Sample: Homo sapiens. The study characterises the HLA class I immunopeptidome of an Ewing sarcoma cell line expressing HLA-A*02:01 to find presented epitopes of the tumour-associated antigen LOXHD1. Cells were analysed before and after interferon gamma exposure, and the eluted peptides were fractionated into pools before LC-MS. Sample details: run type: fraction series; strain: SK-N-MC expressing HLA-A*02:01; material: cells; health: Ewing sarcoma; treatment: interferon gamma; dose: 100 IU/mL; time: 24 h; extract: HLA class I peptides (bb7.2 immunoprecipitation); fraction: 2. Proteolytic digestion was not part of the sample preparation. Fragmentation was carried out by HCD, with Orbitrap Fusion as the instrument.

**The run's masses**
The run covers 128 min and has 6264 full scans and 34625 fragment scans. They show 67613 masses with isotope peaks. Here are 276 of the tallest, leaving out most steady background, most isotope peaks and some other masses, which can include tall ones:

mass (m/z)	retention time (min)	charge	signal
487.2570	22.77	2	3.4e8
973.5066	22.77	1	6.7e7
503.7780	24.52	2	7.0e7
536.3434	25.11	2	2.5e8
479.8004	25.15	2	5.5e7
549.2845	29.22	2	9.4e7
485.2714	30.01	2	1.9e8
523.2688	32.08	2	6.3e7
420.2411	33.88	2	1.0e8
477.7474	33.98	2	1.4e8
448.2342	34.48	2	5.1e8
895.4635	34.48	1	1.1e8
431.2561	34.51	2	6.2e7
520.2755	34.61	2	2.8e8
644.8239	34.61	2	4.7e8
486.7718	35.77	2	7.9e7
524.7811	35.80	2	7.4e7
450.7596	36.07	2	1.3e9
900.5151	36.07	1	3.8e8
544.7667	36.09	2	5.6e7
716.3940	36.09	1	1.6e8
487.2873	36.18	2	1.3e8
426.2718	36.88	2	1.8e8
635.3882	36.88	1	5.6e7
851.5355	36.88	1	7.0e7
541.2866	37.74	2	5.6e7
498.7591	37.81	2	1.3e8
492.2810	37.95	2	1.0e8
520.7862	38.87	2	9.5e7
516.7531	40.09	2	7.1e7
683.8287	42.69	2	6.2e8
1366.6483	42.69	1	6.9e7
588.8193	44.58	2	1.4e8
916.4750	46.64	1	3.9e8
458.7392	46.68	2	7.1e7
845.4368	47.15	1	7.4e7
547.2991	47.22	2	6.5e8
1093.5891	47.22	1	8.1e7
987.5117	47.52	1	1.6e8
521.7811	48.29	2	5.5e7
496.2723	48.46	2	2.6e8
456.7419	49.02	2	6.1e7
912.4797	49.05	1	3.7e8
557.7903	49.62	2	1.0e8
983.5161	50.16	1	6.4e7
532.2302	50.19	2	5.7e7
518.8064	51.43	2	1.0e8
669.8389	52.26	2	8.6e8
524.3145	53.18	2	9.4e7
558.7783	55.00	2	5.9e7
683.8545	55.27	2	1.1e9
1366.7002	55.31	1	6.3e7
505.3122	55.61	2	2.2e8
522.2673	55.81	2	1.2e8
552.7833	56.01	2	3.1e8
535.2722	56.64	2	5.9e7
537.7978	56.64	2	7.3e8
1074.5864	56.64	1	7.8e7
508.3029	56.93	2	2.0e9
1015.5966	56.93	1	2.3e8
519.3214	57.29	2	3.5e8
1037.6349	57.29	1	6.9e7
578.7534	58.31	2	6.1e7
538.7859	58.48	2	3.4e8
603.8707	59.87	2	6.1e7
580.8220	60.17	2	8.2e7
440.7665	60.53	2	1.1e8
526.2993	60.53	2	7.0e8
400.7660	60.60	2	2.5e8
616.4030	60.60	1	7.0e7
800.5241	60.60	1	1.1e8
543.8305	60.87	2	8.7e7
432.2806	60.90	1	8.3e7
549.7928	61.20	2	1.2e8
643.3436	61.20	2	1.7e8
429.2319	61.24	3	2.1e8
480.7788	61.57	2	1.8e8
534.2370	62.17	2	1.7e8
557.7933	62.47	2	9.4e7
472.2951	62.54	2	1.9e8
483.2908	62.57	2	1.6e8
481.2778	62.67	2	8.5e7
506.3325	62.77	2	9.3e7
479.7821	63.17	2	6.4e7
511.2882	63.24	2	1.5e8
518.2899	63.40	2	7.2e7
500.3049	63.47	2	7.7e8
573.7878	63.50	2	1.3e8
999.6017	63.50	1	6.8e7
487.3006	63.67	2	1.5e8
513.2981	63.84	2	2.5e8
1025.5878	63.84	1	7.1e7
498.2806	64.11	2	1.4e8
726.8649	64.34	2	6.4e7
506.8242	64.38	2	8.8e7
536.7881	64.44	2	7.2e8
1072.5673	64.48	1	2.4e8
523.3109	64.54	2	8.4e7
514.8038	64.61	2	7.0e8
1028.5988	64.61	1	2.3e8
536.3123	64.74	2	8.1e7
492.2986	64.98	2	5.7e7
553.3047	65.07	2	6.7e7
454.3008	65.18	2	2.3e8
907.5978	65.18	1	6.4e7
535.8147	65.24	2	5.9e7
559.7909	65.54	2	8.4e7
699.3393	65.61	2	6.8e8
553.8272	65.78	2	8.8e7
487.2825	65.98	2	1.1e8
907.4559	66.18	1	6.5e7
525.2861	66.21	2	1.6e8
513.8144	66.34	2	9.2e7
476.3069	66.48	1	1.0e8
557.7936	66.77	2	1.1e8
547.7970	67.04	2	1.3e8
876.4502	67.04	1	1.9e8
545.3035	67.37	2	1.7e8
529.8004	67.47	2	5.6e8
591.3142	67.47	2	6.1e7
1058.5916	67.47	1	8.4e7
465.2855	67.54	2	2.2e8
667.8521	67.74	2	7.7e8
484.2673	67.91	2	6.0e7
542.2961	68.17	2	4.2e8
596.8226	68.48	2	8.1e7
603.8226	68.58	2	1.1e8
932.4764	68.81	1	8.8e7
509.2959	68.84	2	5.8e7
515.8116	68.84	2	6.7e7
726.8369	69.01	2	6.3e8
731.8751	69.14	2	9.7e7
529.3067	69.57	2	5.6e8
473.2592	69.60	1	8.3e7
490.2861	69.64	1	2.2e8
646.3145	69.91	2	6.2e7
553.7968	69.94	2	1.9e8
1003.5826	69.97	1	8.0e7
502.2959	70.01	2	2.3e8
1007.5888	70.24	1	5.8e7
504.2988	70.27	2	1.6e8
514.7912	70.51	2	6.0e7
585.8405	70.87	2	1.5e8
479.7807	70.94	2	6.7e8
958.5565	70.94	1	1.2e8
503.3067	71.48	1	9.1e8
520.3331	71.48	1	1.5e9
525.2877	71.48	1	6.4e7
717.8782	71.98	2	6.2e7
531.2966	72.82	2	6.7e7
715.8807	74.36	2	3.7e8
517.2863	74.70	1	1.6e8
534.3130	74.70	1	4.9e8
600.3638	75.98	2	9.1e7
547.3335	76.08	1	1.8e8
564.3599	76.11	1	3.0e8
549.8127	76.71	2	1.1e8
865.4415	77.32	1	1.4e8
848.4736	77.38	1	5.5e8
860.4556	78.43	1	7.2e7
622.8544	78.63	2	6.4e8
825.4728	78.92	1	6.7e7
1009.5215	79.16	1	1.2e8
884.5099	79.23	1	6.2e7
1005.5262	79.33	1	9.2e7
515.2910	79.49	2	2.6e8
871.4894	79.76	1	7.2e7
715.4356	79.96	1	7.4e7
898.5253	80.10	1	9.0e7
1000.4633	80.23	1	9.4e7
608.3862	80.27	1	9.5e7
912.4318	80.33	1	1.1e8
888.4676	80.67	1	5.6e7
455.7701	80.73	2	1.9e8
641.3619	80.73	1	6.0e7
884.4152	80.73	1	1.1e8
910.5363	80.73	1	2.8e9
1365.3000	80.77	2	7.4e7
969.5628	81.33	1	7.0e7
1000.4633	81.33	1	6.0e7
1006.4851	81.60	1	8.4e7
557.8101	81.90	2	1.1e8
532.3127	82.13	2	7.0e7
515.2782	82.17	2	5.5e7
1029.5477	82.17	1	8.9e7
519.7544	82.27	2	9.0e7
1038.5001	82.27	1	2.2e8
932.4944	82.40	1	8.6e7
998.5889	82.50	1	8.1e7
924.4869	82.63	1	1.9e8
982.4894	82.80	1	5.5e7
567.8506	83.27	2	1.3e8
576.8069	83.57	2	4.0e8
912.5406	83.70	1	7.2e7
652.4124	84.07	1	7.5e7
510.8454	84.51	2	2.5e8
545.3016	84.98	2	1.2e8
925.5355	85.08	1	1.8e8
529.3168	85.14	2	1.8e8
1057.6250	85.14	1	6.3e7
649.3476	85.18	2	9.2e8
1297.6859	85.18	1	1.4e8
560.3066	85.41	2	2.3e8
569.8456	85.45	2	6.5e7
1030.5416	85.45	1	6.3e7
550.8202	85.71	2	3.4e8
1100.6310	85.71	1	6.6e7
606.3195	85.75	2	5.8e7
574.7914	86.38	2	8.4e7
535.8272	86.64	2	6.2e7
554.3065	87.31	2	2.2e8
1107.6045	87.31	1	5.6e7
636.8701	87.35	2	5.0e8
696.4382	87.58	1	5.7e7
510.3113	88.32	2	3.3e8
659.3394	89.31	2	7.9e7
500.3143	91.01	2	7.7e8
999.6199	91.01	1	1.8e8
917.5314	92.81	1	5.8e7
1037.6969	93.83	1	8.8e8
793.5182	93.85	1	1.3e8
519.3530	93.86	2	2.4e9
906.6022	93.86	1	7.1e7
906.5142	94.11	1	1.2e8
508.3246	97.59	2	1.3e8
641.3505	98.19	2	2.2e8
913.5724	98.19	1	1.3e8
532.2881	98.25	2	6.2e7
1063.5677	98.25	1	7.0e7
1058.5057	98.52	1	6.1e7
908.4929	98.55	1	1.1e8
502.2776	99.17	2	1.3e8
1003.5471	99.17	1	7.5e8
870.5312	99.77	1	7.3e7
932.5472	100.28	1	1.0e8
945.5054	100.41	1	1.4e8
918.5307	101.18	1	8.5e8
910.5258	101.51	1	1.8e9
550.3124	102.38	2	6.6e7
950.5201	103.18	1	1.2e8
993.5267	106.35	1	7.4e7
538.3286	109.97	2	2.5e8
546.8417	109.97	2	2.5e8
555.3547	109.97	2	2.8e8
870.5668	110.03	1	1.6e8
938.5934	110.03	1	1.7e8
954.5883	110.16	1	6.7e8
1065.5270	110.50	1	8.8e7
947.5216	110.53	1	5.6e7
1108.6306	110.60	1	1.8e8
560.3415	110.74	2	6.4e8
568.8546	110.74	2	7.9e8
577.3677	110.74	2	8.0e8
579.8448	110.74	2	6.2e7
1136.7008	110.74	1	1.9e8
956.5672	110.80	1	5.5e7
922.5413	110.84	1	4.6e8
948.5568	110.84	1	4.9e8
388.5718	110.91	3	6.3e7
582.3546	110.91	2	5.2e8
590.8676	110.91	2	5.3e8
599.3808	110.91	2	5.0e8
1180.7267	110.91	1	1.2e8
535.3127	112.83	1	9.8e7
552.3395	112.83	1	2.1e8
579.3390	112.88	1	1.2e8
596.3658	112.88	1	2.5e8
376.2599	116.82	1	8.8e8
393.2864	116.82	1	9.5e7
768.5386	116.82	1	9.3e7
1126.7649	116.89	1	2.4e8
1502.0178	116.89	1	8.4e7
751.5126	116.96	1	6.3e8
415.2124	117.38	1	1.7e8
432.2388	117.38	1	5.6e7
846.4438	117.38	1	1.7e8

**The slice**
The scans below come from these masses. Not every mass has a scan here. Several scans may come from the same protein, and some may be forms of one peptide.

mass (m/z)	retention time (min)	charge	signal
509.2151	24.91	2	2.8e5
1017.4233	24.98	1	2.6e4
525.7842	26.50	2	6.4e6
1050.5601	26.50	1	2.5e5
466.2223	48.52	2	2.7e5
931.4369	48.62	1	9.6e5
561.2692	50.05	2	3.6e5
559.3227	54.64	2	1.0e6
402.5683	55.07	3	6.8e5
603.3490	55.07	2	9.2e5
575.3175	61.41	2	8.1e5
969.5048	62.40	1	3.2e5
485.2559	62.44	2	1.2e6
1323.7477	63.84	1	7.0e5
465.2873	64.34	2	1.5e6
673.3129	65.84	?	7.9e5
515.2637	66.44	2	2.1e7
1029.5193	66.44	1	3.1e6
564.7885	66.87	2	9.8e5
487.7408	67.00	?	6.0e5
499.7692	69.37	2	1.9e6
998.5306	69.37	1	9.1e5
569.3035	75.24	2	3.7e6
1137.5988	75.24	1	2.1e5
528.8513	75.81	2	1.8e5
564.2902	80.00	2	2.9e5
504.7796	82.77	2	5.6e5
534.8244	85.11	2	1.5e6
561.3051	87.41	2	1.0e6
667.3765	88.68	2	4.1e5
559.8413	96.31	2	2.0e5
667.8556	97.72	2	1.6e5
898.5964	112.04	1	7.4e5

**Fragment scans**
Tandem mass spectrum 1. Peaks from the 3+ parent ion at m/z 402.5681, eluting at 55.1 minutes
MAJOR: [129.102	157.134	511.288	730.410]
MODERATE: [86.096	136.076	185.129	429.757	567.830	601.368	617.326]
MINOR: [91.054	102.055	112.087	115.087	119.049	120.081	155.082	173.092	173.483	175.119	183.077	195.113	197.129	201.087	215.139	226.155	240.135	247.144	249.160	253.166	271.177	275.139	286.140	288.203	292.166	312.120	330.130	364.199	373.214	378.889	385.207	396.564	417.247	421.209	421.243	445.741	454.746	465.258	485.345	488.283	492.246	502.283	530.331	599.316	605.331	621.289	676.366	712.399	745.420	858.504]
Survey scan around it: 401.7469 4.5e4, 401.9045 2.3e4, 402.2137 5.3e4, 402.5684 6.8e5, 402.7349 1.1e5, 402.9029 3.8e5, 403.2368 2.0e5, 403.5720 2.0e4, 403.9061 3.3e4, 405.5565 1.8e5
Matches: {"ALYKEAELRL": "99%"}
Marked peaks:
| m/z | ion |
|---|---|
| 86.096 | imm L/I |
| 102.055 | imm E |
| 112.087 | imm R-NH3 |
| 136.076 | imm Y |
| 157.134 | a(2) |
| 173.092 | int EA-CO |
| 183.077 | int EA-H2O |
| 185.129 | b(2) |
| 201.087 | int EA |
| 271.177 | y(2)-NH3 |
| 288.203 | y(2) |
| 292.166 | int YK |
| 312.120 | int EAE-H2O |
| 330.130 | int EAE |
| 378.889 | y(9) 3+ |
| 396.564 | parent-H2O 3+ |
| 421.209 | int YKE |
| 421.243 | y(7)-NH3 2+ |
| 429.757 | y(7) 2+ |
| 492.246 | int YKEA |
| 502.283 | y(8)-H2O 2+ |
| 511.288 | y(8) 2+ |
| 530.331 | y(4) |
| 567.830 | y(9) 2+ |
| 601.368 | y(5) |
| 605.331 | b(5) |
| 676.366 | b(6) |
| 712.399 | y(6)-H2O |
| 730.410 | y(6) |
| 858.504 | y(7) |

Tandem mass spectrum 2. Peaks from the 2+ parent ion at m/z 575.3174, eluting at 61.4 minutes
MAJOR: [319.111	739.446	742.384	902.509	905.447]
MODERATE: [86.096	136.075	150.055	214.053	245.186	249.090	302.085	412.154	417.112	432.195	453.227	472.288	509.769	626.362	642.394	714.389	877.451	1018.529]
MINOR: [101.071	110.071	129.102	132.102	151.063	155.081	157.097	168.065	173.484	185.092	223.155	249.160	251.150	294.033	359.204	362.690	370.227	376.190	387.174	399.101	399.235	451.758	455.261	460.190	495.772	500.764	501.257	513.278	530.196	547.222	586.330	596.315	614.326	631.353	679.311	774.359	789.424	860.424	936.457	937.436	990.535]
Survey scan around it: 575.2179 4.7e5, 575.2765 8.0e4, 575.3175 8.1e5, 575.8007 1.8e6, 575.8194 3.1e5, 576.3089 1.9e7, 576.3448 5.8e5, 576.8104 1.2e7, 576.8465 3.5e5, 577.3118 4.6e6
Matches: {"RLENTQYLL": "99%"}
Marked peaks:
| m/z | ion |
|---|---|
| 86.096 | imm L/I |
| 101.071 | imm Q |
| 132.102 | y(1) |
| 136.075 | imm Y |
| 245.186 | y(2) |
| 362.690 | b(6)-H2O 2+ |
| 399.235 | b(3) |
| 453.227 | b(7) 2+ |
| 500.764 | b(8)-H2O 2+ |
| 501.257 | b(8)-NH3 2+ |
| 509.769 | b(8) 2+ |
| 513.278 | b(4) |
| 586.330 | a(5) |
| 596.315 | b(5)-H2O |
| 614.326 | b(5) |
| 714.389 | a(6) |
| 742.384 | b(6) |
| 877.451 | a(7) |
| 905.447 | b(7) |
| 990.535 | a(8) |
| 1018.529 | b(8) |
Likely interfering peptide: TM(+15.99)YPGLPSRL (2+), giving b(2) 249.090, b(3) 412.154, y(4) 472.288, y(6) 642.394, b(6) 679.311, y(7) 739.446, y(8) 902.509

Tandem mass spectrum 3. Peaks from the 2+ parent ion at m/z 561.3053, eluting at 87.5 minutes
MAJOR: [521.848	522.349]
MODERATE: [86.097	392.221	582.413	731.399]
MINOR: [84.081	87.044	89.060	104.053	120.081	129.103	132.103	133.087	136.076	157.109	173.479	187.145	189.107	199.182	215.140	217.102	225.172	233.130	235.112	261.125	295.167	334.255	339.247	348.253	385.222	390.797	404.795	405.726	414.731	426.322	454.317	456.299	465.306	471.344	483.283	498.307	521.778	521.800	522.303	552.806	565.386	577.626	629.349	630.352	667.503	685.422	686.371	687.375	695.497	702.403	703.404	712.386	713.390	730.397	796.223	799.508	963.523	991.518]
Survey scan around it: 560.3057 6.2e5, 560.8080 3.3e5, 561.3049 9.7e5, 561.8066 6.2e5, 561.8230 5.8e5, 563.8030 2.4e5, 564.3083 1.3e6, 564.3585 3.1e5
Matches: {"RLDLMTPYL": "99%"}
Marked peaks:
| m/z | ion |
|---|---|
| 86.097 | imm L/I |
| 104.053 | imm M |
| 132.103 | y(1) |
| 136.076 | imm Y |
| 295.167 | y(2) |
| 385.222 | b(3) |
| 392.221 | y(3) |
| 498.307 | b(4) |
| 629.349 | b(5) |
| 702.403 | a(6) |
| 712.386 | b(6)-H2O |
| 730.397 | b(6) |

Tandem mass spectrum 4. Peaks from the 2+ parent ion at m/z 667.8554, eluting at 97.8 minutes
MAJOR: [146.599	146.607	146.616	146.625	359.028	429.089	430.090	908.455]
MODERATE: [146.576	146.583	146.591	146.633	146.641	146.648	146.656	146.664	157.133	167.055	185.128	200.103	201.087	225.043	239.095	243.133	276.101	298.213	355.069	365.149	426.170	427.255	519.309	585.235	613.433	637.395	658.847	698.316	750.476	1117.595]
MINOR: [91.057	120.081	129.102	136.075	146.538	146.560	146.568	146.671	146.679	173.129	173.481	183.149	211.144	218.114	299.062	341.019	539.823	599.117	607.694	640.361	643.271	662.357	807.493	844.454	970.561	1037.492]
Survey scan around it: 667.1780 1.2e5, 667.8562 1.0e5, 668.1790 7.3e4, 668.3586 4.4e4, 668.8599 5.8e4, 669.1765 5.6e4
Matches: {"ALLEPLLGYM(+15.99)QA": "99%"}
Marked peaks:
| m/z | ion |
|---|---|
| 136.075 | imm Y |
| 157.133 | a(2) |
| 185.128 | b(2) |
| 200.103 | y(2)-H2O |
| 201.087 | y(2)-NH3 |
| 218.114 | y(2) |
| 298.213 | b(3) |
| 365.149 | y(3) |
| 427.255 | b(4) |
| 585.235 | y(5) |
| 637.395 | b(6) |
| 658.847 | parent-H2O 2+ |
| 698.316 | y(6) |
| 750.476 | b(7) |
| 807.493 | b(8) |
| 844.454 | y(8)-CH4SO |
| 908.455 | y(8) |
| 970.561 | b(9) |
| 1037.492 | y(9) |
| 1117.595 | b(10) |

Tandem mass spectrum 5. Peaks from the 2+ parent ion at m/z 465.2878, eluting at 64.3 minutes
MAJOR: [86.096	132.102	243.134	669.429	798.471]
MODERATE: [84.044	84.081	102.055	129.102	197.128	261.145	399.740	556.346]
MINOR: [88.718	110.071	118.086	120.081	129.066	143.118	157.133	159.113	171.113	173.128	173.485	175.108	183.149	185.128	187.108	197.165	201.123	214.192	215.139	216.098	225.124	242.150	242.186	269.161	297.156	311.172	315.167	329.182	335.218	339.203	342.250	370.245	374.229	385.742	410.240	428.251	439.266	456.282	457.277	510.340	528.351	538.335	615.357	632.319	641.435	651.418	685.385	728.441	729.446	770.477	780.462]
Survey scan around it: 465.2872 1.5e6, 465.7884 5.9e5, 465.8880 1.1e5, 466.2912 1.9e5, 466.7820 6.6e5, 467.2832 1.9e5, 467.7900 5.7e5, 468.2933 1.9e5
Matches: {"KLGASVIEI": "95%"}
Marked peaks:
| m/z | ion |
|---|---|
| 84.044 | imm E-H2O |
| 84.081 | imm K-NH3 |
| 86.096 | imm L/I |
| 102.055 | imm E |
| 129.066 | int GA |
| 132.102 | y(1) |
| 143.118 | int LG-CO |
| 159.113 | int SV-CO |
| 171.113 | int LG |
| 187.108 | int SV |
| 214.192 | a(2) |
| 216.098 | int GAS |
| 242.150 | int LGA |
| 242.186 | b(2) |
| 243.134 | y(2)-H2O |
| 261.145 | y(2) |
| 315.167 | int GASV |
| 329.182 | int LGAS |
| 335.218 | b(7) 2+ |
| 342.250 | a(4) |
| 370.245 | b(4) |
| 374.229 | y(3) |
| 399.740 | b(8) 2+ |
| 439.266 | b(5)-H2O |
| 456.282 | parent-H2O 2+ |
| 457.277 | b(5) |
| 528.351 | a(6) |
| 538.335 | b(6)-H2O |
| 556.346 | b(6) |
| 641.435 | a(7) |
| 651.418 | b(7)-H2O |
| 669.429 | b(7) |
| 770.477 | a(8) |
| 780.462 | b(8)-H2O |
| 798.471 | b(8) |

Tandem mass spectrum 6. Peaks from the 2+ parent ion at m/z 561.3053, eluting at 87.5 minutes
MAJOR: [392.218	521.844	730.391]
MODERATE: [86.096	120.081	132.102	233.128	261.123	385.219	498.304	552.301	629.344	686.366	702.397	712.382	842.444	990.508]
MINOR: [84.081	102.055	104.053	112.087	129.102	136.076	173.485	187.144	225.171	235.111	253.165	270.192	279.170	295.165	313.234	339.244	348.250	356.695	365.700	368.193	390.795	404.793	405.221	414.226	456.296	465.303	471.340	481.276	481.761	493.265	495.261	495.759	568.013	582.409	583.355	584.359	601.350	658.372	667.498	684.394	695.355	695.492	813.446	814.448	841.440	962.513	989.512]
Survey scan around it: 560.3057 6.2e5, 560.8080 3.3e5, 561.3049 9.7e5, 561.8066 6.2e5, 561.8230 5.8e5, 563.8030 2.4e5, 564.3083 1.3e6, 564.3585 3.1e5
Same precursor as scan 3 and at about the same time. The peaks in common include that scan's b(3), b(4), b(5), b(6), y(1), y(2) and y(3).
Matches: {"RLDLMTPYL": "99%"}
Marked peaks:
| m/z | ion |
|---|---|
| 86.096 | imm L/I |
| 104.053 | imm M |
| 112.087 | imm R-NH3 |
| 132.102 | y(1) |
| 136.076 | imm Y |
| 233.128 | int PY-CO |
| 253.165 | b(2)-NH3 |
| 261.123 | int PY |
| 270.192 | b(2) |
| 295.165 | y(2) |
| 356.695 | b(6)-H2O 2+ |
| 365.700 | b(6) 2+ |
| 368.193 | b(3)-NH3 |
| 385.219 | b(3) |
| 392.218 | y(3) |
| 405.221 | b(7)-H2O 2+ |
| 414.226 | b(7) 2+ |
| 481.276 | b(4)-NH3 |
| 493.265 | y(4) |
| 495.759 | b(8) 2+ |
| 498.304 | b(4) |
| 552.301 | parent-H2O 2+ |
| 601.350 | a(5) |
| 629.344 | b(5) |
| 702.397 | a(6) |
| 712.382 | b(6)-H2O |
| 730.391 | b(6) |
| 962.513 | a(8) |
| 990.508 | b(8) |

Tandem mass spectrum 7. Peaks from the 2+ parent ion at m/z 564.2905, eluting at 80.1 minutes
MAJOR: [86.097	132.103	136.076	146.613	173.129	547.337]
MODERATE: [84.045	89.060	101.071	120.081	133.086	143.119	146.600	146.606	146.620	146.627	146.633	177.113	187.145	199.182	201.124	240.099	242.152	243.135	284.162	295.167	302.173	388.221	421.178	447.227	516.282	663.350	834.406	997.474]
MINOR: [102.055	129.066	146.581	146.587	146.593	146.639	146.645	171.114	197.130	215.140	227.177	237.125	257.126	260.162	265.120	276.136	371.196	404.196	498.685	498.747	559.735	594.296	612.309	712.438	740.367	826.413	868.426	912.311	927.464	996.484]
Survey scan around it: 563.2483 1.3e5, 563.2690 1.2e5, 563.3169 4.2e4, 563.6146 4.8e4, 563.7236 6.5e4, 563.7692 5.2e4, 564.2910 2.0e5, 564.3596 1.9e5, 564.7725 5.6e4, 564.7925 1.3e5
Matches: {"SLTYFQQQL": "99%"}
Marked peaks:
| m/z | ion |
|---|---|
| 84.045 | imm Q-NH3 |
| 86.097 | imm L/I |
| 101.071 | imm Q |
| 120.081 | imm F |
| 132.103 | y(1) |
| 136.076 | imm Y |
| 173.129 | a(2) |
| 187.145 | int LT-CO |
| 197.130 | int LT-H2O |
| 201.124 | b(2) |
| 215.140 | int LT |
| 237.125 | int TY-CO |
| 242.152 | y(2)-H2O |
| 243.135 | y(2)-NH3 |
| 257.126 | int QQ |
| 260.162 | y(2) |
| 265.120 | int TY |
| 276.136 | int FQ |
| 284.162 | b(3)-H2O |
| 302.173 | b(3) |
| 371.196 | y(3)-NH3 |
| 388.221 | y(3) |
| 404.196 | int FQQ |
| 447.227 | b(4)-H2O |
| 516.282 | y(4) |
| 594.296 | b(5)-H2O |
| 612.309 | b(5) |
| 663.350 | y(5) |
| 740.367 | b(6) |
| 826.413 | y(6) |
| 868.426 | b(7) |
| 927.464 | y(7) |
| 996.484 | b(8) |

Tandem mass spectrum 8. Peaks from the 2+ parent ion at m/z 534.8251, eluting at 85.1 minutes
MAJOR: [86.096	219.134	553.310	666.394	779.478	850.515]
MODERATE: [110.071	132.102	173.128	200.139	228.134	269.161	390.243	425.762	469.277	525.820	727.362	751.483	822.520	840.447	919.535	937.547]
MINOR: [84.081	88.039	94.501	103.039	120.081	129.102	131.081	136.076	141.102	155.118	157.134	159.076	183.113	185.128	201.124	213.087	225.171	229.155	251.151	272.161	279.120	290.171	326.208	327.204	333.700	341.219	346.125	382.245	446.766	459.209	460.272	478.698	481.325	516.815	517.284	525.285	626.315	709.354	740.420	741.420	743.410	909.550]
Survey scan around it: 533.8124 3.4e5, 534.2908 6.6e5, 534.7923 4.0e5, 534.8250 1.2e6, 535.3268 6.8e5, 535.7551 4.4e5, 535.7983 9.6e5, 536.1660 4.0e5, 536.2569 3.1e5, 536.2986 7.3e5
Matches: {"RLAPDLLASI": "99%"}
Marked peaks:
| m/z | ion |
|---|---|
| 86.096 | imm L/I |
| 88.039 | imm D |
| 131.081 | int AS-CO |
| 132.102 | y(1) |
| 157.134 | int LA-CO |
| 159.076 | int AS |
| 185.128 | int LA |
| 201.124 | y(2)-H2O |
| 213.087 | int PD |
| 219.134 | y(2) |
| 272.161 | y(3)-H2O |
| 290.171 | y(3) |
| 333.700 | b(6) 2+ |
| 390.243 | b(7) 2+ |
| 425.762 | b(8) 2+ |
| 460.272 | b(9)-H2O 2+ |
| 469.277 | b(9) 2+ |
| 525.820 | parent-H2O 2+ |
| 553.310 | b(5) |
| 666.394 | b(6) |
| 751.483 | a(7) |
| 779.478 | b(7) |
| 822.520 | a(8) |
| 850.515 | b(8) |
| 909.550 | a(9) |
| 919.535 | b(9)-H2O |
| 937.547 | b(9) |
Likely interfering peptide: NLLTDEIHL (2+), giving b(2) 228.134, y(2) 269.161, b(3) 341.219, y(3) 382.245, y(5) 626.315, y(6) 727.362, y(7) 840.447

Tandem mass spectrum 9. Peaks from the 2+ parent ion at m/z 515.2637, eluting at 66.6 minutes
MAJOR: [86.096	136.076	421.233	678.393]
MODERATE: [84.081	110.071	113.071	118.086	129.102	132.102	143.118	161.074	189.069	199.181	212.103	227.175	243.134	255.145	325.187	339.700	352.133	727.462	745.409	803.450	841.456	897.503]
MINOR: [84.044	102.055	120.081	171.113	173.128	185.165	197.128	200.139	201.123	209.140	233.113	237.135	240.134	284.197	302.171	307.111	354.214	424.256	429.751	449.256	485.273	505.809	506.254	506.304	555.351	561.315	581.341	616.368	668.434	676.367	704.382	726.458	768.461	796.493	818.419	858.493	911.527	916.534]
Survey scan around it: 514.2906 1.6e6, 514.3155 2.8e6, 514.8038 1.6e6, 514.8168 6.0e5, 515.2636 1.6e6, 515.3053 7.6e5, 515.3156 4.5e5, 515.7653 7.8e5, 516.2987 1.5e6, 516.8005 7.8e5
Matches: {"GMYPNLVHV": "99%"}
Marked peaks:
| m/z | ion |
|---|---|
| 86.096 | imm L/I |
| 110.071 | imm H |
| 118.086 | y(1) |
| 136.076 | imm Y |
| 161.074 | a(2) |
| 189.069 | b(2) |
| 212.103 | int PN |
| 237.135 | y(2)-H2O |
| 255.145 | y(2) |
| 325.187 | int PNL |
| 339.700 | y(6) 2+ |
| 352.133 | b(3) |
| 354.214 | y(3) |
| 421.233 | y(7) 2+ |
| 424.256 | int PNLV |
| 506.254 | parent-H2O 2+ |
| 561.315 | int PNLVH |
| 581.341 | y(5) |
| 678.393 | y(6) |
| 841.456 | y(7) |
Likely interfering peptide: GLIEKNIEL (2+), giving y(1) 132.102, b(2) 171.113, b(3) 284.197, y(5) 616.368, y(6) 745.409, b(7) 768.461, y(7) 858.493, b(8) 897.503

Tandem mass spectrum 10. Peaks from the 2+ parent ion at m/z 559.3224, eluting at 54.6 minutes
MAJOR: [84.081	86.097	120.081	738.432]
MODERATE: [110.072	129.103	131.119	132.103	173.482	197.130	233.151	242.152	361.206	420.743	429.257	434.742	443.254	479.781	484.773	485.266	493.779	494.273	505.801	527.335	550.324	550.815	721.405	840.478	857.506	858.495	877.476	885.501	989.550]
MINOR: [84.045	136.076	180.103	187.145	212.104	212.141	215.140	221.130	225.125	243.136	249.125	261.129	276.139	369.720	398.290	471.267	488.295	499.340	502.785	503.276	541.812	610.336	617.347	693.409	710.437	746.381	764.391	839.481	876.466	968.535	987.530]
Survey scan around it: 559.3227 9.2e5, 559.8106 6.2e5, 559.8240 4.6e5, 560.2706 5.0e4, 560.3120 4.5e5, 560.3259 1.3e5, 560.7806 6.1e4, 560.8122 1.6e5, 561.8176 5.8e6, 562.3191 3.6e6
Matches: {"KLREPNFTL": "99%"}
Marked peaks:
| m/z | ion |
|---|---|
| 84.045 | imm E-H2O |
| 84.081 | imm K-NH3 |
| 86.097 | imm L/I |
| 120.081 | imm F |
| 132.103 | y(1) |
| 212.104 | int PN |
| 215.140 | y(2)-H2O |
| 221.130 | int FT-CO |
| 233.151 | y(2) |
| 249.125 | int FT |
| 361.206 | b(6)-NH3 2+ |
| 369.720 | b(6) 2+ |
| 398.290 | b(3) |
| 434.742 | b(7)-NH3 2+ |
| 443.254 | b(7) 2+ |
| 484.773 | b(8)-H2O 2+ |
| 485.266 | b(8)-NH3 2+ |
| 493.779 | b(8) 2+ |
| 499.340 | a(4) |
| 527.335 | b(4) |
| 550.324 | parent-H2O 2+ |
| 550.815 | parent-NH3 2+ |
| 710.437 | a(6) |
| 721.405 | b(6)-NH3 |
| 738.432 | b(6) |
| 857.506 | a(7) |
| 876.466 | y(7) |
| 885.501 | b(7) |
| 968.535 | b(8)-H2O |
| 989.550 | y(8) |

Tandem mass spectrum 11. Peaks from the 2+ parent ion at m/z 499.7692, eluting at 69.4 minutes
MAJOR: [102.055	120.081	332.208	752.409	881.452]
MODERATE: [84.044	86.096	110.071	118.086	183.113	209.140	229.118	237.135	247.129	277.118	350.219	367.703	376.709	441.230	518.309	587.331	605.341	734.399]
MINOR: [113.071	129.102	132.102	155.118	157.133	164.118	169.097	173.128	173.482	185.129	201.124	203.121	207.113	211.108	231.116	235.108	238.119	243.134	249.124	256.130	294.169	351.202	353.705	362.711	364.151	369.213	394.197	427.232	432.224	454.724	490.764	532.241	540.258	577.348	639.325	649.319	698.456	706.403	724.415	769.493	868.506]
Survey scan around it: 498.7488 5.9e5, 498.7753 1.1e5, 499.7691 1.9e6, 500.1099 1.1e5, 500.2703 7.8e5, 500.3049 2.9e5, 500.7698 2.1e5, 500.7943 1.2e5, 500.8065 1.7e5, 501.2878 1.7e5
Matches: {"HVLPASFEV": "99%"}
Marked peaks:
| m/z | ion |
|---|---|
| 84.044 | imm E-H2O |
| 86.096 | imm L/I |
| 102.055 | imm E |
| 110.071 | imm H |
| 118.086 | y(1) |
| 120.081 | imm F |
| 169.097 | int PA |
| 207.113 | int SF-CO |
| 209.140 | a(2) |
| 229.118 | y(2)-H2O |
| 235.108 | int SF |
| 237.135 | b(2) |
| 238.119 | int PAS-H2O |
| 247.129 | y(2) |
| 249.124 | int FE-CO |
| 256.130 | int PAS |
| 277.118 | int FE |
| 294.169 | b(6)-H2O 2+ |
| 332.208 | b(3)-H2O |
| 350.219 | b(3) |
| 364.151 | int SFE |
| 367.703 | b(7)-H2O 2+ |
| 369.213 | int LPAS |
| 376.709 | b(7) 2+ |
| 394.197 | y(3) |
| 432.224 | b(8)-H2O 2+ |
| 441.230 | b(8) 2+ |
| 490.764 | parent-H2O 2+ |
| 518.309 | b(5) |
| 532.241 | int PASFE |
| 577.348 | a(6) |
| 587.331 | b(6)-H2O |
| 605.341 | b(6) |
| 649.319 | y(6) |
| 724.415 | a(7) |
| 734.399 | b(7)-H2O |
| 752.409 | b(7) |
| 881.452 | b(8) |

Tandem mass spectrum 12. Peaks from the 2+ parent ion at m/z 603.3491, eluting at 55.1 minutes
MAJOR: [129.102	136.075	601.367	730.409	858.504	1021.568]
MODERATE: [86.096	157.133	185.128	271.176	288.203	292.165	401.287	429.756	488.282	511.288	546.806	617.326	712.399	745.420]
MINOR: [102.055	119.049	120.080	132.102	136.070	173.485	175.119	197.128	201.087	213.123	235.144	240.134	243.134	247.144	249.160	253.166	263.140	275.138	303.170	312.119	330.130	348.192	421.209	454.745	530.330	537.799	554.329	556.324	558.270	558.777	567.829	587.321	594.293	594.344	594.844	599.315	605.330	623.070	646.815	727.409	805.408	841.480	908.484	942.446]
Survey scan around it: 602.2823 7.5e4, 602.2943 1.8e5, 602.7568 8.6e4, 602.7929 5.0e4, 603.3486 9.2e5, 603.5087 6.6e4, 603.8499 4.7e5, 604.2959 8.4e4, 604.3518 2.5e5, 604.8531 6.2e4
The same neutral mass as scan 1, at another charge and at about the same time. Recurring here: scan 1's y(2), y(4), y(5), y(6), y(7), y(7) 2+, y(8) 2+ and y(9) 2+.
Matches: {"ALYKEAELRL": "99%"}
Marked peaks:
| m/z | ion |
|---|---|
| 86.096 | imm L/I |
| 102.055 | imm E |
| 132.102 | y(1) |
| 136.075 | imm Y |
| 157.133 | a(2) |
| 185.128 | b(2) |
| 201.087 | int EA |
| 243.134 | int EL |
| 271.176 | y(2)-NH3 |
| 288.203 | y(2) |
| 292.165 | int YK |
| 303.170 | b(5) 2+ |
| 312.119 | int EAE-H2O |
| 330.130 | int EAE |
| 348.192 | b(3) |
| 401.287 | y(3) |
| 421.209 | int YKE |
| 429.756 | y(7) 2+ |
| 511.288 | y(8) 2+ |
| 530.330 | y(4) |
| 537.799 | b(9) 2+ |
| 567.829 | y(9) 2+ |
| 587.321 | b(5)-H2O |
| 594.344 | parent-H2O 2+ |
| 594.844 | parent-H2O 2+ isotope |
| 601.367 | y(5) |
| 605.330 | b(5) |
| 712.399 | y(6)-H2O |
| 730.409 | y(6) |
| 805.408 | b(7) |
| 841.480 | y(7)-NH3 |
| 858.504 | y(7) |
| 1021.568 | y(8) |

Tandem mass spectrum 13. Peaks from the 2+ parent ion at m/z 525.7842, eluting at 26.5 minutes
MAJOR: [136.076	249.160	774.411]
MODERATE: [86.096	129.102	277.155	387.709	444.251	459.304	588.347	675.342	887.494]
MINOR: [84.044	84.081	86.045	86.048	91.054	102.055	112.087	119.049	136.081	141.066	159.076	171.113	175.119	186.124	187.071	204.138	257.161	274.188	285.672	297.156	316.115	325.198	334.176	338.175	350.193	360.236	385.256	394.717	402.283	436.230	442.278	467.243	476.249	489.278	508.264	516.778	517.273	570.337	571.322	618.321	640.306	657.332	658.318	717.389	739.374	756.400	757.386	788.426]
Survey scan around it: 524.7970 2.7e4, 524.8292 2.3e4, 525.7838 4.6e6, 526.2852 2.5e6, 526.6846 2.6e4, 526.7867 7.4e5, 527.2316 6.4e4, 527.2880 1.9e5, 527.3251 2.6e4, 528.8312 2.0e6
Matches: {"YLGEEGKRV": "99%"}
Marked peaks:
| m/z | ion |
|---|---|
| 84.044 | imm E-H2O |
| 84.081 | imm K-NH3 |
| 86.096 | imm L/I |
| 102.055 | imm E |
| 112.087 | imm R-NH3 |
| 136.076 | imm Y |
| 159.076 | int GE-CO |
| 171.113 | int LG |
| 186.124 | int GK |
| 187.071 | int GE |
| 249.160 | a(2) |
| 257.161 | y(2)-NH3 |
| 274.188 | y(2) |
| 277.155 | b(2) |
| 285.672 | y(5)-H2O 2+ |
| 316.115 | int GEE |
| 334.176 | b(3) |
| 350.193 | y(6)-H2O 2+ |
| 385.256 | y(3)-NH3 |
| 387.709 | y(7) 2+ |
| 402.283 | y(3) |
| 442.278 | y(4)-NH3 |
| 444.251 | y(8) 2+ |
| 459.304 | y(4) |
| 467.243 | b(8) 2+ |
| 516.778 | parent-H2O 2+ |
| 517.273 | parent-NH3 2+ |
| 570.337 | y(5)-H2O |
| 571.322 | y(5)-NH3 |
| 588.347 | y(5) |
| 717.389 | y(6) |
| 756.400 | y(7)-H2O |
| 757.386 | y(7)-NH3 |
| 774.411 | y(7) |
| 887.494 | y(8) |

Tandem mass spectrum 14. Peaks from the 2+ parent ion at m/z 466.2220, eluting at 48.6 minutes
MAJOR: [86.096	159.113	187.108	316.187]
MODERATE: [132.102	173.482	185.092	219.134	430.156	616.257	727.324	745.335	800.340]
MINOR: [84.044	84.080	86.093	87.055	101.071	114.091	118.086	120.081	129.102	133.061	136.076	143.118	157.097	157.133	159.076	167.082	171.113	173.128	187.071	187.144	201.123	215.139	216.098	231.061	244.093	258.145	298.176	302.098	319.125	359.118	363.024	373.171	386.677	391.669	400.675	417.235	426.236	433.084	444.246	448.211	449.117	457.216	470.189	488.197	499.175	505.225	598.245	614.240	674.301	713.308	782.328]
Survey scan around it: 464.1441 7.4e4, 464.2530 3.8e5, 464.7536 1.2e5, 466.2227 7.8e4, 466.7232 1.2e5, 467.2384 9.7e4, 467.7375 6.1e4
Matches: {"SVADDQPSI": "99%"}
Marked peaks:
| m/z | ion |
|---|---|
| 84.044 | imm Q-NH3 |
| 86.096 | imm L/I |
| 101.071 | imm Q |
| 114.091 | y(1)-H2O |
| 132.102 | y(1) |
| 143.118 | int VA-CO |
| 157.097 | int PS-CO |
| 159.076 | int AD-CO |
| 159.113 | a(2) |
| 167.082 | int PS-H2O |
| 171.113 | int VA |
| 185.092 | int PS |
| 187.071 | int AD |
| 187.108 | b(2) |
| 201.123 | y(2)-H2O |
| 216.098 | int DQ-CO |
| 219.134 | y(2) |
| 231.061 | int DD |
| 244.093 | int DQ |
| 258.145 | b(3) |
| 298.176 | y(3)-H2O |
| 302.098 | int ADD |
| 316.187 | y(3) |
| 359.118 | int DDQ |
| 373.171 | b(4) |
| 426.236 | y(4)-H2O |
| 430.156 | int ADDQ |
| 444.246 | y(4) |
| 457.216 | parent-H2O 2+ |
| 470.189 | b(5)-H2O |
| 488.197 | b(5) |
| 598.245 | b(6)-H2O |
| 616.257 | b(6) |
| 674.301 | y(6) |
| 713.308 | b(7) |
| 727.324 | y(7)-H2O |
| 745.335 | y(7) |
| 782.328 | b(8)-H2O |
| 800.340 | b(8) |

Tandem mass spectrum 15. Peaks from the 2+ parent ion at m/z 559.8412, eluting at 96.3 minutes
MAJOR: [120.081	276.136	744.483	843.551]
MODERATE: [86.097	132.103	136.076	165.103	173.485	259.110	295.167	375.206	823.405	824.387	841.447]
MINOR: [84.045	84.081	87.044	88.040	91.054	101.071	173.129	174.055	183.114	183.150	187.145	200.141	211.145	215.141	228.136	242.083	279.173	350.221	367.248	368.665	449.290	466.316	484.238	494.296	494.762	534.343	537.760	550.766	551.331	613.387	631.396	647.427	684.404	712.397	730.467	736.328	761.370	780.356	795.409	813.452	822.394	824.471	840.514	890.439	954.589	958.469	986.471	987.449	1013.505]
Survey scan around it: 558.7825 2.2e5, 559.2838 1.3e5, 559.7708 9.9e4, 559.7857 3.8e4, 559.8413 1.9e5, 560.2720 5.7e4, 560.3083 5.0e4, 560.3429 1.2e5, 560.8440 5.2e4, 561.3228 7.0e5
Matches: {"FQVPIRVFL": "99%"}
Marked peaks:
| m/z | ion |
|---|---|
| 84.045 | imm Q-NH3 |
| 86.097 | imm L/I |
| 101.071 | imm Q |
| 120.081 | imm F |
| 132.103 | y(1) |
| 183.150 | int PI-CO |
| 200.141 | int QV-CO |
| 211.145 | int PI |
| 228.136 | int QV |
| 259.110 | b(2)-NH3 |
| 276.136 | b(2) |
| 279.173 | y(2) |
| 367.248 | int PIR |
| 375.206 | b(3) |
| 466.316 | int VPIR |
| 494.296 | b(8) 2+ |
| 534.343 | y(4) |
| 551.331 | parent-NH3 2+ |
| 613.387 | int PIRVF |
| 647.427 | y(5) |
| 744.483 | y(6) |
| 840.514 | b(7) |
| 843.551 | y(7) |
| 954.589 | y(8)-NH3 |

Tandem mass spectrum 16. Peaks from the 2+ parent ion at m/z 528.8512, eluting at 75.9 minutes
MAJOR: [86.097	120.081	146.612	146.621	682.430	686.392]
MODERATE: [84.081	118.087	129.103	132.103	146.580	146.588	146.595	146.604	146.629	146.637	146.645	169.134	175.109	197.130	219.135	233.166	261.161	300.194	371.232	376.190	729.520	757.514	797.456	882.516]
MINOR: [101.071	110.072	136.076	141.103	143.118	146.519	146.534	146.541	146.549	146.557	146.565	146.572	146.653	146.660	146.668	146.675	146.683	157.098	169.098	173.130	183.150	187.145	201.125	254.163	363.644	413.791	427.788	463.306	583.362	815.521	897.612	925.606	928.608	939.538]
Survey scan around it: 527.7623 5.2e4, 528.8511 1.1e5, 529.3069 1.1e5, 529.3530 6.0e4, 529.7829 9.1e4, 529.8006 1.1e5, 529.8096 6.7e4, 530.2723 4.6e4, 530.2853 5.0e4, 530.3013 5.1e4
Matches: {"KLVRFLPAL": "99%"}
Marked peaks:
| m/z | ion |
|---|---|
| 84.081 | imm K-NH3 |
| 86.097 | imm L/I |
| 120.081 | imm F |
| 132.103 | y(1) |
| 300.194 | y(3) |
| 427.788 | b(7) 2+ |
| 463.306 | b(8) 2+ |
| 729.520 | a(6) |
| 757.514 | b(6) |
| 815.521 | y(7) |
| 897.612 | a(8) |
| 925.606 | b(8) |
| 928.608 | y(8) |

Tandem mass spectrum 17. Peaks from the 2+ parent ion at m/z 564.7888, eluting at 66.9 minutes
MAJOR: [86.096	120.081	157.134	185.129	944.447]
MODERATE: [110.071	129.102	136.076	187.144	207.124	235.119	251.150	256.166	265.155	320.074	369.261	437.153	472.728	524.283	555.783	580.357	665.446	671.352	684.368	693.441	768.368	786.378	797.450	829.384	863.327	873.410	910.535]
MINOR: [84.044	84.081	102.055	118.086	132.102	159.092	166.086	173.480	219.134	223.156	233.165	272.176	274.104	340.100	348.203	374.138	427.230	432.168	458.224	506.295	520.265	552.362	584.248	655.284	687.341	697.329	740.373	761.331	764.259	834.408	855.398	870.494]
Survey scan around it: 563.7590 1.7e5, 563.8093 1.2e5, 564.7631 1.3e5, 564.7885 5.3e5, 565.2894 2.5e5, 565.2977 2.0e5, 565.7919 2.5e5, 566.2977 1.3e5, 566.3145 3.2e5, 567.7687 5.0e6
Matches: {"ALASDFPHISA": "99%"}
Marked peaks:
| m/z | ion |
|---|---|
| 86.096 | imm L/I |
| 110.071 | imm H |
| 120.081 | imm F |
| 157.134 | a(2) |
| 185.129 | b(2) |
| 207.124 | int PH-CO |
| 223.156 | int HI-CO |
| 235.119 | int PH |
| 251.150 | int HI |
| 256.166 | b(3) |
| 274.104 | int ASD |
| 348.203 | int PHI |
| 427.230 | y(4) |
| 458.224 | b(5) |
| 472.728 | y(9) 2+ |
| 520.265 | b(10) 2+ |
| 524.283 | y(5) |
| 555.783 | parent-H2O 2+ |
| 671.352 | y(6) |
| 768.368 | y(7)-H2O |
| 786.378 | y(7) |
| 855.398 | y(8)-H2O |
| 873.410 | y(8) |
| 944.447 | y(9) |

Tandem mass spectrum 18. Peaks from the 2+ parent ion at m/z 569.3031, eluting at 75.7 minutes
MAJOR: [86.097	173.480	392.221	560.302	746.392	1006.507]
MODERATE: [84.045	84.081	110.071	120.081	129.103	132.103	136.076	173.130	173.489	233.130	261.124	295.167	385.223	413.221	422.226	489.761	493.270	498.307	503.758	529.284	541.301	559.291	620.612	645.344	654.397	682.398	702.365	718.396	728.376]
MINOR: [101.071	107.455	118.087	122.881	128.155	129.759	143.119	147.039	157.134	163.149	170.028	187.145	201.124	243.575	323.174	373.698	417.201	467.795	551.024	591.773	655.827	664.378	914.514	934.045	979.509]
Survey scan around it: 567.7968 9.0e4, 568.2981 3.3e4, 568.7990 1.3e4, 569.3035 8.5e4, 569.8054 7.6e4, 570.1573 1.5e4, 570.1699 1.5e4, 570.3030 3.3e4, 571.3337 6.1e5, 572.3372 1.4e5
Relative to scan 3, this peptide measures about 16.00 Da heavier. Shared peaks include that scan's b(3), b(4), y(1), y(2) and y(3). Shifted by that mass: that scan's b(5) to 645.344, b(6) to 746.392.
Matches: {"RLDLM(+15.99)TPYL": "99%"}
Marked peaks:
| m/z | ion |
|---|---|
| 86.097 | imm L/I |
| 132.103 | y(1) |
| 136.076 | imm Y |
| 233.130 | int PY-CO |
| 261.124 | int PY |
| 295.167 | y(2) |
| 323.174 | b(5) 2+ |
| 373.698 | b(6) 2+ |
| 385.223 | b(3) |
| 392.221 | y(3) |
| 413.221 | b(7)-H2O 2+ |
| 422.226 | b(7) 2+ |
| 493.270 | y(4) |
| 498.307 | b(4) |
| 503.758 | b(8) 2+ |
| 560.302 | parent-H2O 2+ |
| 645.344 | b(5) |
| 718.396 | a(6) |
| 728.376 | b(6)-H2O |
| 746.392 | b(6) |
| 1006.507 | b(8) |

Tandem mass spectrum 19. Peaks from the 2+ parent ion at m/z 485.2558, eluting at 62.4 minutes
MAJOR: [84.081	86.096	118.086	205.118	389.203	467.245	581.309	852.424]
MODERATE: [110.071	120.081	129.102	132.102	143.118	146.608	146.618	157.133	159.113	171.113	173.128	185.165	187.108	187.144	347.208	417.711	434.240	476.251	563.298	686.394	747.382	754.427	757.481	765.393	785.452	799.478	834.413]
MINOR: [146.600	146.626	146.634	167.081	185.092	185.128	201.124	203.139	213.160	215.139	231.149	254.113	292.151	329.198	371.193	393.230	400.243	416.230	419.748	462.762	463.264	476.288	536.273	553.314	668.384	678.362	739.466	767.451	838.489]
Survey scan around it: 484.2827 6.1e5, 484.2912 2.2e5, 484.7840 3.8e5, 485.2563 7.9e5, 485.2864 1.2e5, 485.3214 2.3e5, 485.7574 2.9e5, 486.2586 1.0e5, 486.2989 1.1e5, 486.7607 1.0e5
Matches: {"KAFSFPSSV": "99%"}
Marked peaks:
| m/z | ion |
|---|---|
| 84.081 | imm K-NH3 |
| 118.086 | y(1) |
| 120.081 | imm F |
| 167.081 | int PS-H2O |
| 185.092 | int PS |
| 187.108 | y(2)-H2O |
| 205.118 | y(2) |
| 292.151 | y(3) |
| 329.198 | b(3)-H2O |
| 347.208 | b(3) |
| 371.193 | y(4)-H2O |
| 389.203 | y(4) |
| 416.230 | b(4)-H2O |
| 417.711 | b(8)-H2O 2+ |
| 434.240 | b(4) |
| 476.251 | parent-H2O 2+ |
| 536.273 | y(5) |
| 553.314 | a(5) |
| 563.298 | b(5)-H2O |
| 581.309 | b(5) |
| 678.362 | b(6) |
| 747.382 | b(7)-H2O |
| 765.393 | b(7) |
| 834.413 | b(8)-H2O |
| 852.424 | b(8) |
Likely interfering peptide: GLLGGRNVAL (2+), giving y(1) 132.102, b(2) 171.113, y(2) 203.139, b(7) 668.384, y(7) 686.394, b(8) 767.451, y(8) 799.478, b(9) 838.489

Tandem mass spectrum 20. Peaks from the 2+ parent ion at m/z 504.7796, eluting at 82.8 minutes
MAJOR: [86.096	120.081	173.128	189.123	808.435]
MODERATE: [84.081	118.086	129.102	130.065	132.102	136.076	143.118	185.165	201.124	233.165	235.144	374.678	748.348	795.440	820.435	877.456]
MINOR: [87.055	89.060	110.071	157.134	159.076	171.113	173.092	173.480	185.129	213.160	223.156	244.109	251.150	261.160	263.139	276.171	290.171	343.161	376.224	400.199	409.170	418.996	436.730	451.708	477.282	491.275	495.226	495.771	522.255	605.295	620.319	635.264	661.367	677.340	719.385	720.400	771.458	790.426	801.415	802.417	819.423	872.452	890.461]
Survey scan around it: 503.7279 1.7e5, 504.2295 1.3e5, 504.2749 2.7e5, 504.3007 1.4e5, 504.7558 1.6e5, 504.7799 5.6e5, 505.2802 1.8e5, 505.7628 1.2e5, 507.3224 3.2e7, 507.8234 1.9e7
Matches: {"SLFKGWTGI": "99%"}
Marked peaks:
| m/z | ion |
|---|---|
| 84.081 | imm K-NH3 |
| 86.096 | imm L/I |
| 120.081 | imm F |
| 132.102 | y(1) |
| 159.076 | int TG |
| 171.113 | y(2)-H2O |
| 173.128 | a(2) |
| 189.123 | y(2) |
| 201.124 | b(2) |
| 233.165 | int LF-CO |
| 244.109 | int GW |
| 261.160 | int LF |
| 276.171 | int FK |
| 290.171 | y(3) |
| 495.771 | parent-H2O 2+ |
| 661.367 | y(6) |
| 719.385 | b(6) |
| 790.426 | y(7)-H2O |
| 802.417 | b(7)-H2O |
| 808.435 | y(7) |
| 820.435 | b(7) |
| 877.456 | b(8) |
Likely interfering peptide: YVINDLTAV (2+), giving y(1) 118.086, b(2) 263.139, b(3) 376.224, b(5) 605.295, b(7) 819.423, b(8) 890.461

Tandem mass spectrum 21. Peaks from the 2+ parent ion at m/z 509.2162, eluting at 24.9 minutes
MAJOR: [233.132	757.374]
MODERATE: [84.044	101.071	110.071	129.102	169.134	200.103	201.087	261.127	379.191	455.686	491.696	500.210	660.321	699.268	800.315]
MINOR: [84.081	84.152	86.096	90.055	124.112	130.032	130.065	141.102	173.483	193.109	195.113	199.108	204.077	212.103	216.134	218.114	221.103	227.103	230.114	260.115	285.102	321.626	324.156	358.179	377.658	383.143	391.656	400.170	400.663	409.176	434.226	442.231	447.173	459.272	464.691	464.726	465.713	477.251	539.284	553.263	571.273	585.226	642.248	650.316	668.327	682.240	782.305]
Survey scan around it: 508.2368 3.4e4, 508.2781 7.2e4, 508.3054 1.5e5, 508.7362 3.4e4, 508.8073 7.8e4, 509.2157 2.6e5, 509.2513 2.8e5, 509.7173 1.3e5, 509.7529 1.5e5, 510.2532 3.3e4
Matches: {"HM(+15.99)WNGGTQA": "99%"}
Marked peaks:
| m/z | ion |
|---|---|
| 84.044 | imm Q-NH3 |
| 90.055 | y(1) |
| 101.071 | imm Q |
| 110.071 | imm H |
| 200.103 | y(2)-H2O |
| 201.087 | y(2)-NH3 |
| 218.114 | y(2) |
| 221.103 | b(2)-CH4SO |
| 285.102 | b(2) |
| 321.626 | b(5) 2+ |
| 391.656 | b(7)-H2O 2+ |
| 400.663 | b(7) 2+ |
| 455.686 | b(8)-H2O 2+ |
| 464.691 | b(8) 2+ |
| 500.210 | parent-H2O 2+ |
| 585.226 | b(4) |
| 642.248 | b(5) |
| 682.240 | b(6)-NH3 |
| 699.268 | b(6) |
| 782.305 | b(7)-H2O |
| 800.315 | b(7) |

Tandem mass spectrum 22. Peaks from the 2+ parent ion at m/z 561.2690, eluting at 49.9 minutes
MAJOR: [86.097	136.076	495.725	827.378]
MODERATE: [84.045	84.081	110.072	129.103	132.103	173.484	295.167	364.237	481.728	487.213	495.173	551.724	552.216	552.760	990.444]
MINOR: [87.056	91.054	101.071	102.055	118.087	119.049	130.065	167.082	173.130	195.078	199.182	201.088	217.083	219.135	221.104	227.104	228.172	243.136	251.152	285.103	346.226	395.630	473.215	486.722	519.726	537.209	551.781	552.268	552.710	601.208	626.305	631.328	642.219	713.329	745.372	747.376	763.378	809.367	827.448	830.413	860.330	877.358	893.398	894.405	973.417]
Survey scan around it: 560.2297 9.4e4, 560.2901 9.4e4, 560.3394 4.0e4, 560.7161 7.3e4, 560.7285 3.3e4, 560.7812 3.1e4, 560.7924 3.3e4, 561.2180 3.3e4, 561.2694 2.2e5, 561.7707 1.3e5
Matches: {"ILHM(+15.99)DSNYL": "90%"}
Marked peaks:
| m/z | ion |
|---|---|
| 86.097 | imm L/I |
| 87.056 | imm N |
| 110.072 | imm H |
| 132.103 | y(1) |
| 136.076 | imm Y |
| 199.182 | a(2) |
| 251.152 | int LH |
| 285.103 | int HM(+15.99) |
| 295.167 | y(2) |
| 346.226 | b(3)-H2O |
| 364.237 | b(3) |
| 486.722 | b(8)-H2O 2+ |
| 487.213 | b(8)-NH3 2+ |
| 495.725 | b(8) 2+ |
| 552.268 | parent-H2O 2+ |
| 552.760 | parent-NH3 2+ |
| 626.305 | b(5) |
| 713.329 | b(6) |
| 763.378 | b(7)-CH4SO |
| 809.367 | b(7)-H2O |
| 827.378 | b(7) |
| 877.358 | y(7)-H2O |
| 973.417 | b(8)-NH3 |
| 990.444 | b(8) |

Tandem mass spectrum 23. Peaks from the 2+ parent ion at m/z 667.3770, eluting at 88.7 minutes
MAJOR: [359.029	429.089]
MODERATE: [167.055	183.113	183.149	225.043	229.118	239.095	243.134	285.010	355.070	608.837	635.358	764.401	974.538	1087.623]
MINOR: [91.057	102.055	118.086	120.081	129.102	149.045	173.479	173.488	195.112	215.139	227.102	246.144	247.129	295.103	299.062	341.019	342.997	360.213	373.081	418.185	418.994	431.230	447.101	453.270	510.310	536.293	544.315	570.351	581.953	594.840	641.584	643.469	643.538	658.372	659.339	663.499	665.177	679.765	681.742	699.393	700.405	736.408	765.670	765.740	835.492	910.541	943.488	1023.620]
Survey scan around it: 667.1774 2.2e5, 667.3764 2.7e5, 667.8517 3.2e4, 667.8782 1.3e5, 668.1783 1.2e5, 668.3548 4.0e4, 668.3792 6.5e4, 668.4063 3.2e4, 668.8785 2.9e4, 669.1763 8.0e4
Matches: {"KM(+15.99)LFVEPILEV": "99%"}
Marked peaks:
| m/z | ion |
|---|---|
| 102.055 | imm E |
| 118.086 | y(1) |
| 120.081 | imm F |
| 229.118 | y(2)-H2O |
| 247.129 | y(2) |
| 360.213 | y(3) |
| 431.230 | b(7) 2+ |
| 453.270 | int EPIL |
| 536.293 | b(4) |
| 544.315 | b(9) 2+ |
| 570.351 | y(5) |
| 608.837 | b(10) 2+ |
| 635.358 | b(5) |
| 658.372 | parent-H2O 2+ |
| 699.393 | y(6) |
| 700.405 | b(6)-CH4SO |
| 736.408 | a(6) |
| 764.401 | b(6) |
| 910.541 | b(8)-CH4SO |
| 974.538 | b(8) |
| 1023.620 | b(9)-CH4SO |
| 1087.623 | b(9) |

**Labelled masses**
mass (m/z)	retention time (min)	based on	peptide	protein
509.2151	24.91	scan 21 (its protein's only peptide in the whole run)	HM(+15.99)WNGGTQA	FKTN (rests on one peptide)
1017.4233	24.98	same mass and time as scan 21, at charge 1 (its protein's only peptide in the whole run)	HM(+15.99)WNGGTQA	FKTN (rests on one peptide)
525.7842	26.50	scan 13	YLGEEGKRV	NTMT1
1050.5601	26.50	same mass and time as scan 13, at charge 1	YLGEEGKRV	NTMT1
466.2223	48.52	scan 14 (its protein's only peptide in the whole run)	SVADDQPSI	PEX12 (rests on one peptide)
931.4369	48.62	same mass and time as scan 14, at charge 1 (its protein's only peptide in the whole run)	SVADDQPSI	PEX12 (rests on one peptide)
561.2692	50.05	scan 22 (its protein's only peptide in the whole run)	ILHM(+15.99)DSNYL	MACIR (rests on one peptide)
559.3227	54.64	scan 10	KLREPNFTL	TMEM131
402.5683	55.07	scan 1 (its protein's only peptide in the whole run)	ALYKEAELRL	MEX3A (rests on one peptide)
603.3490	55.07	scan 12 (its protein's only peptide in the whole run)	ALYKEAELRL	MEX3A (rests on one peptide)
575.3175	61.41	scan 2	RLENTQYLL	R3HDM4
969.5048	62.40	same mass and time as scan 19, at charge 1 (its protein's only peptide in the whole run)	KAFSFPSSV	ZNF878 (rests on one peptide)
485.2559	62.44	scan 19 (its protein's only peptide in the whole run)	KAFSFPSSV	ZNF878 (rests on one peptide)
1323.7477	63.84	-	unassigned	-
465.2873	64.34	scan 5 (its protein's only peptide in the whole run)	KLGASVIEI	POLH (rests on one peptide)
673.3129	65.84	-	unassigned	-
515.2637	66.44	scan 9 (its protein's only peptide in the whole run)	GMYPNLVHV	YTHDC2 (rests on one peptide)
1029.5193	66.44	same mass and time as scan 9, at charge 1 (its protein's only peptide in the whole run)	GMYPNLVHV	YTHDC2 (rests on one peptide)
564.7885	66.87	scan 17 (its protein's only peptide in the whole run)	ALASDFPHISA	GPATCH2L (rests on one peptide)
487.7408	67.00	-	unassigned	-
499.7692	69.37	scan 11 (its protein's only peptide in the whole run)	HVLPASFEV	ATPSCKMT (rests on one peptide)
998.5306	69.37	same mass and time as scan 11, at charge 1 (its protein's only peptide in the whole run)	HVLPASFEV	ATPSCKMT (rests on one peptide)
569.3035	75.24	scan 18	RLDLM(+15.99)TPYL	PRMT9
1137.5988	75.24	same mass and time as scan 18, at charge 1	RLDLM(+15.99)TPYL	PRMT9
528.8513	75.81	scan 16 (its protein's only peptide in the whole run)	KLVRFLPAL	CACNA1H (or a close relative) (rests on one peptide)
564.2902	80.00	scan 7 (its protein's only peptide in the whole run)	SLTYFQQQL	KDM2B (rests on one peptide)
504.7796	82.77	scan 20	SLFKGWTGI	TMEM131
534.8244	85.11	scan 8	RLAPDLLASI	SPEN
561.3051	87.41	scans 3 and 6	RLDLMTPYL	PRMT9
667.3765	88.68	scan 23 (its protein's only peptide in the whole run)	KM(+15.99)LFVEPILEV	SERPING1 (rests on one peptide)
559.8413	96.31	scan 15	FQVPIRVFL	PRMT9
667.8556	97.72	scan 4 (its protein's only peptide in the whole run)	ALLEPLLGYM(+15.99)QA	APPL1 (rests on one peptide)
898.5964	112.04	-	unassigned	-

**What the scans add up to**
- Scans 3, 6, 15 and 18: 2 peptides of Protein arginine N-methyltransferase 9 (PRMT9, Q6P2P2). These scans cover residues 732-740 and 758-766 of its 845 residues.
- Scans 10 and 20: 2 peptides of Transmembrane protein 131 (TMEM131, Q92545). These scans cover residues 786-794 and 1007-1015 of its 1883 residues.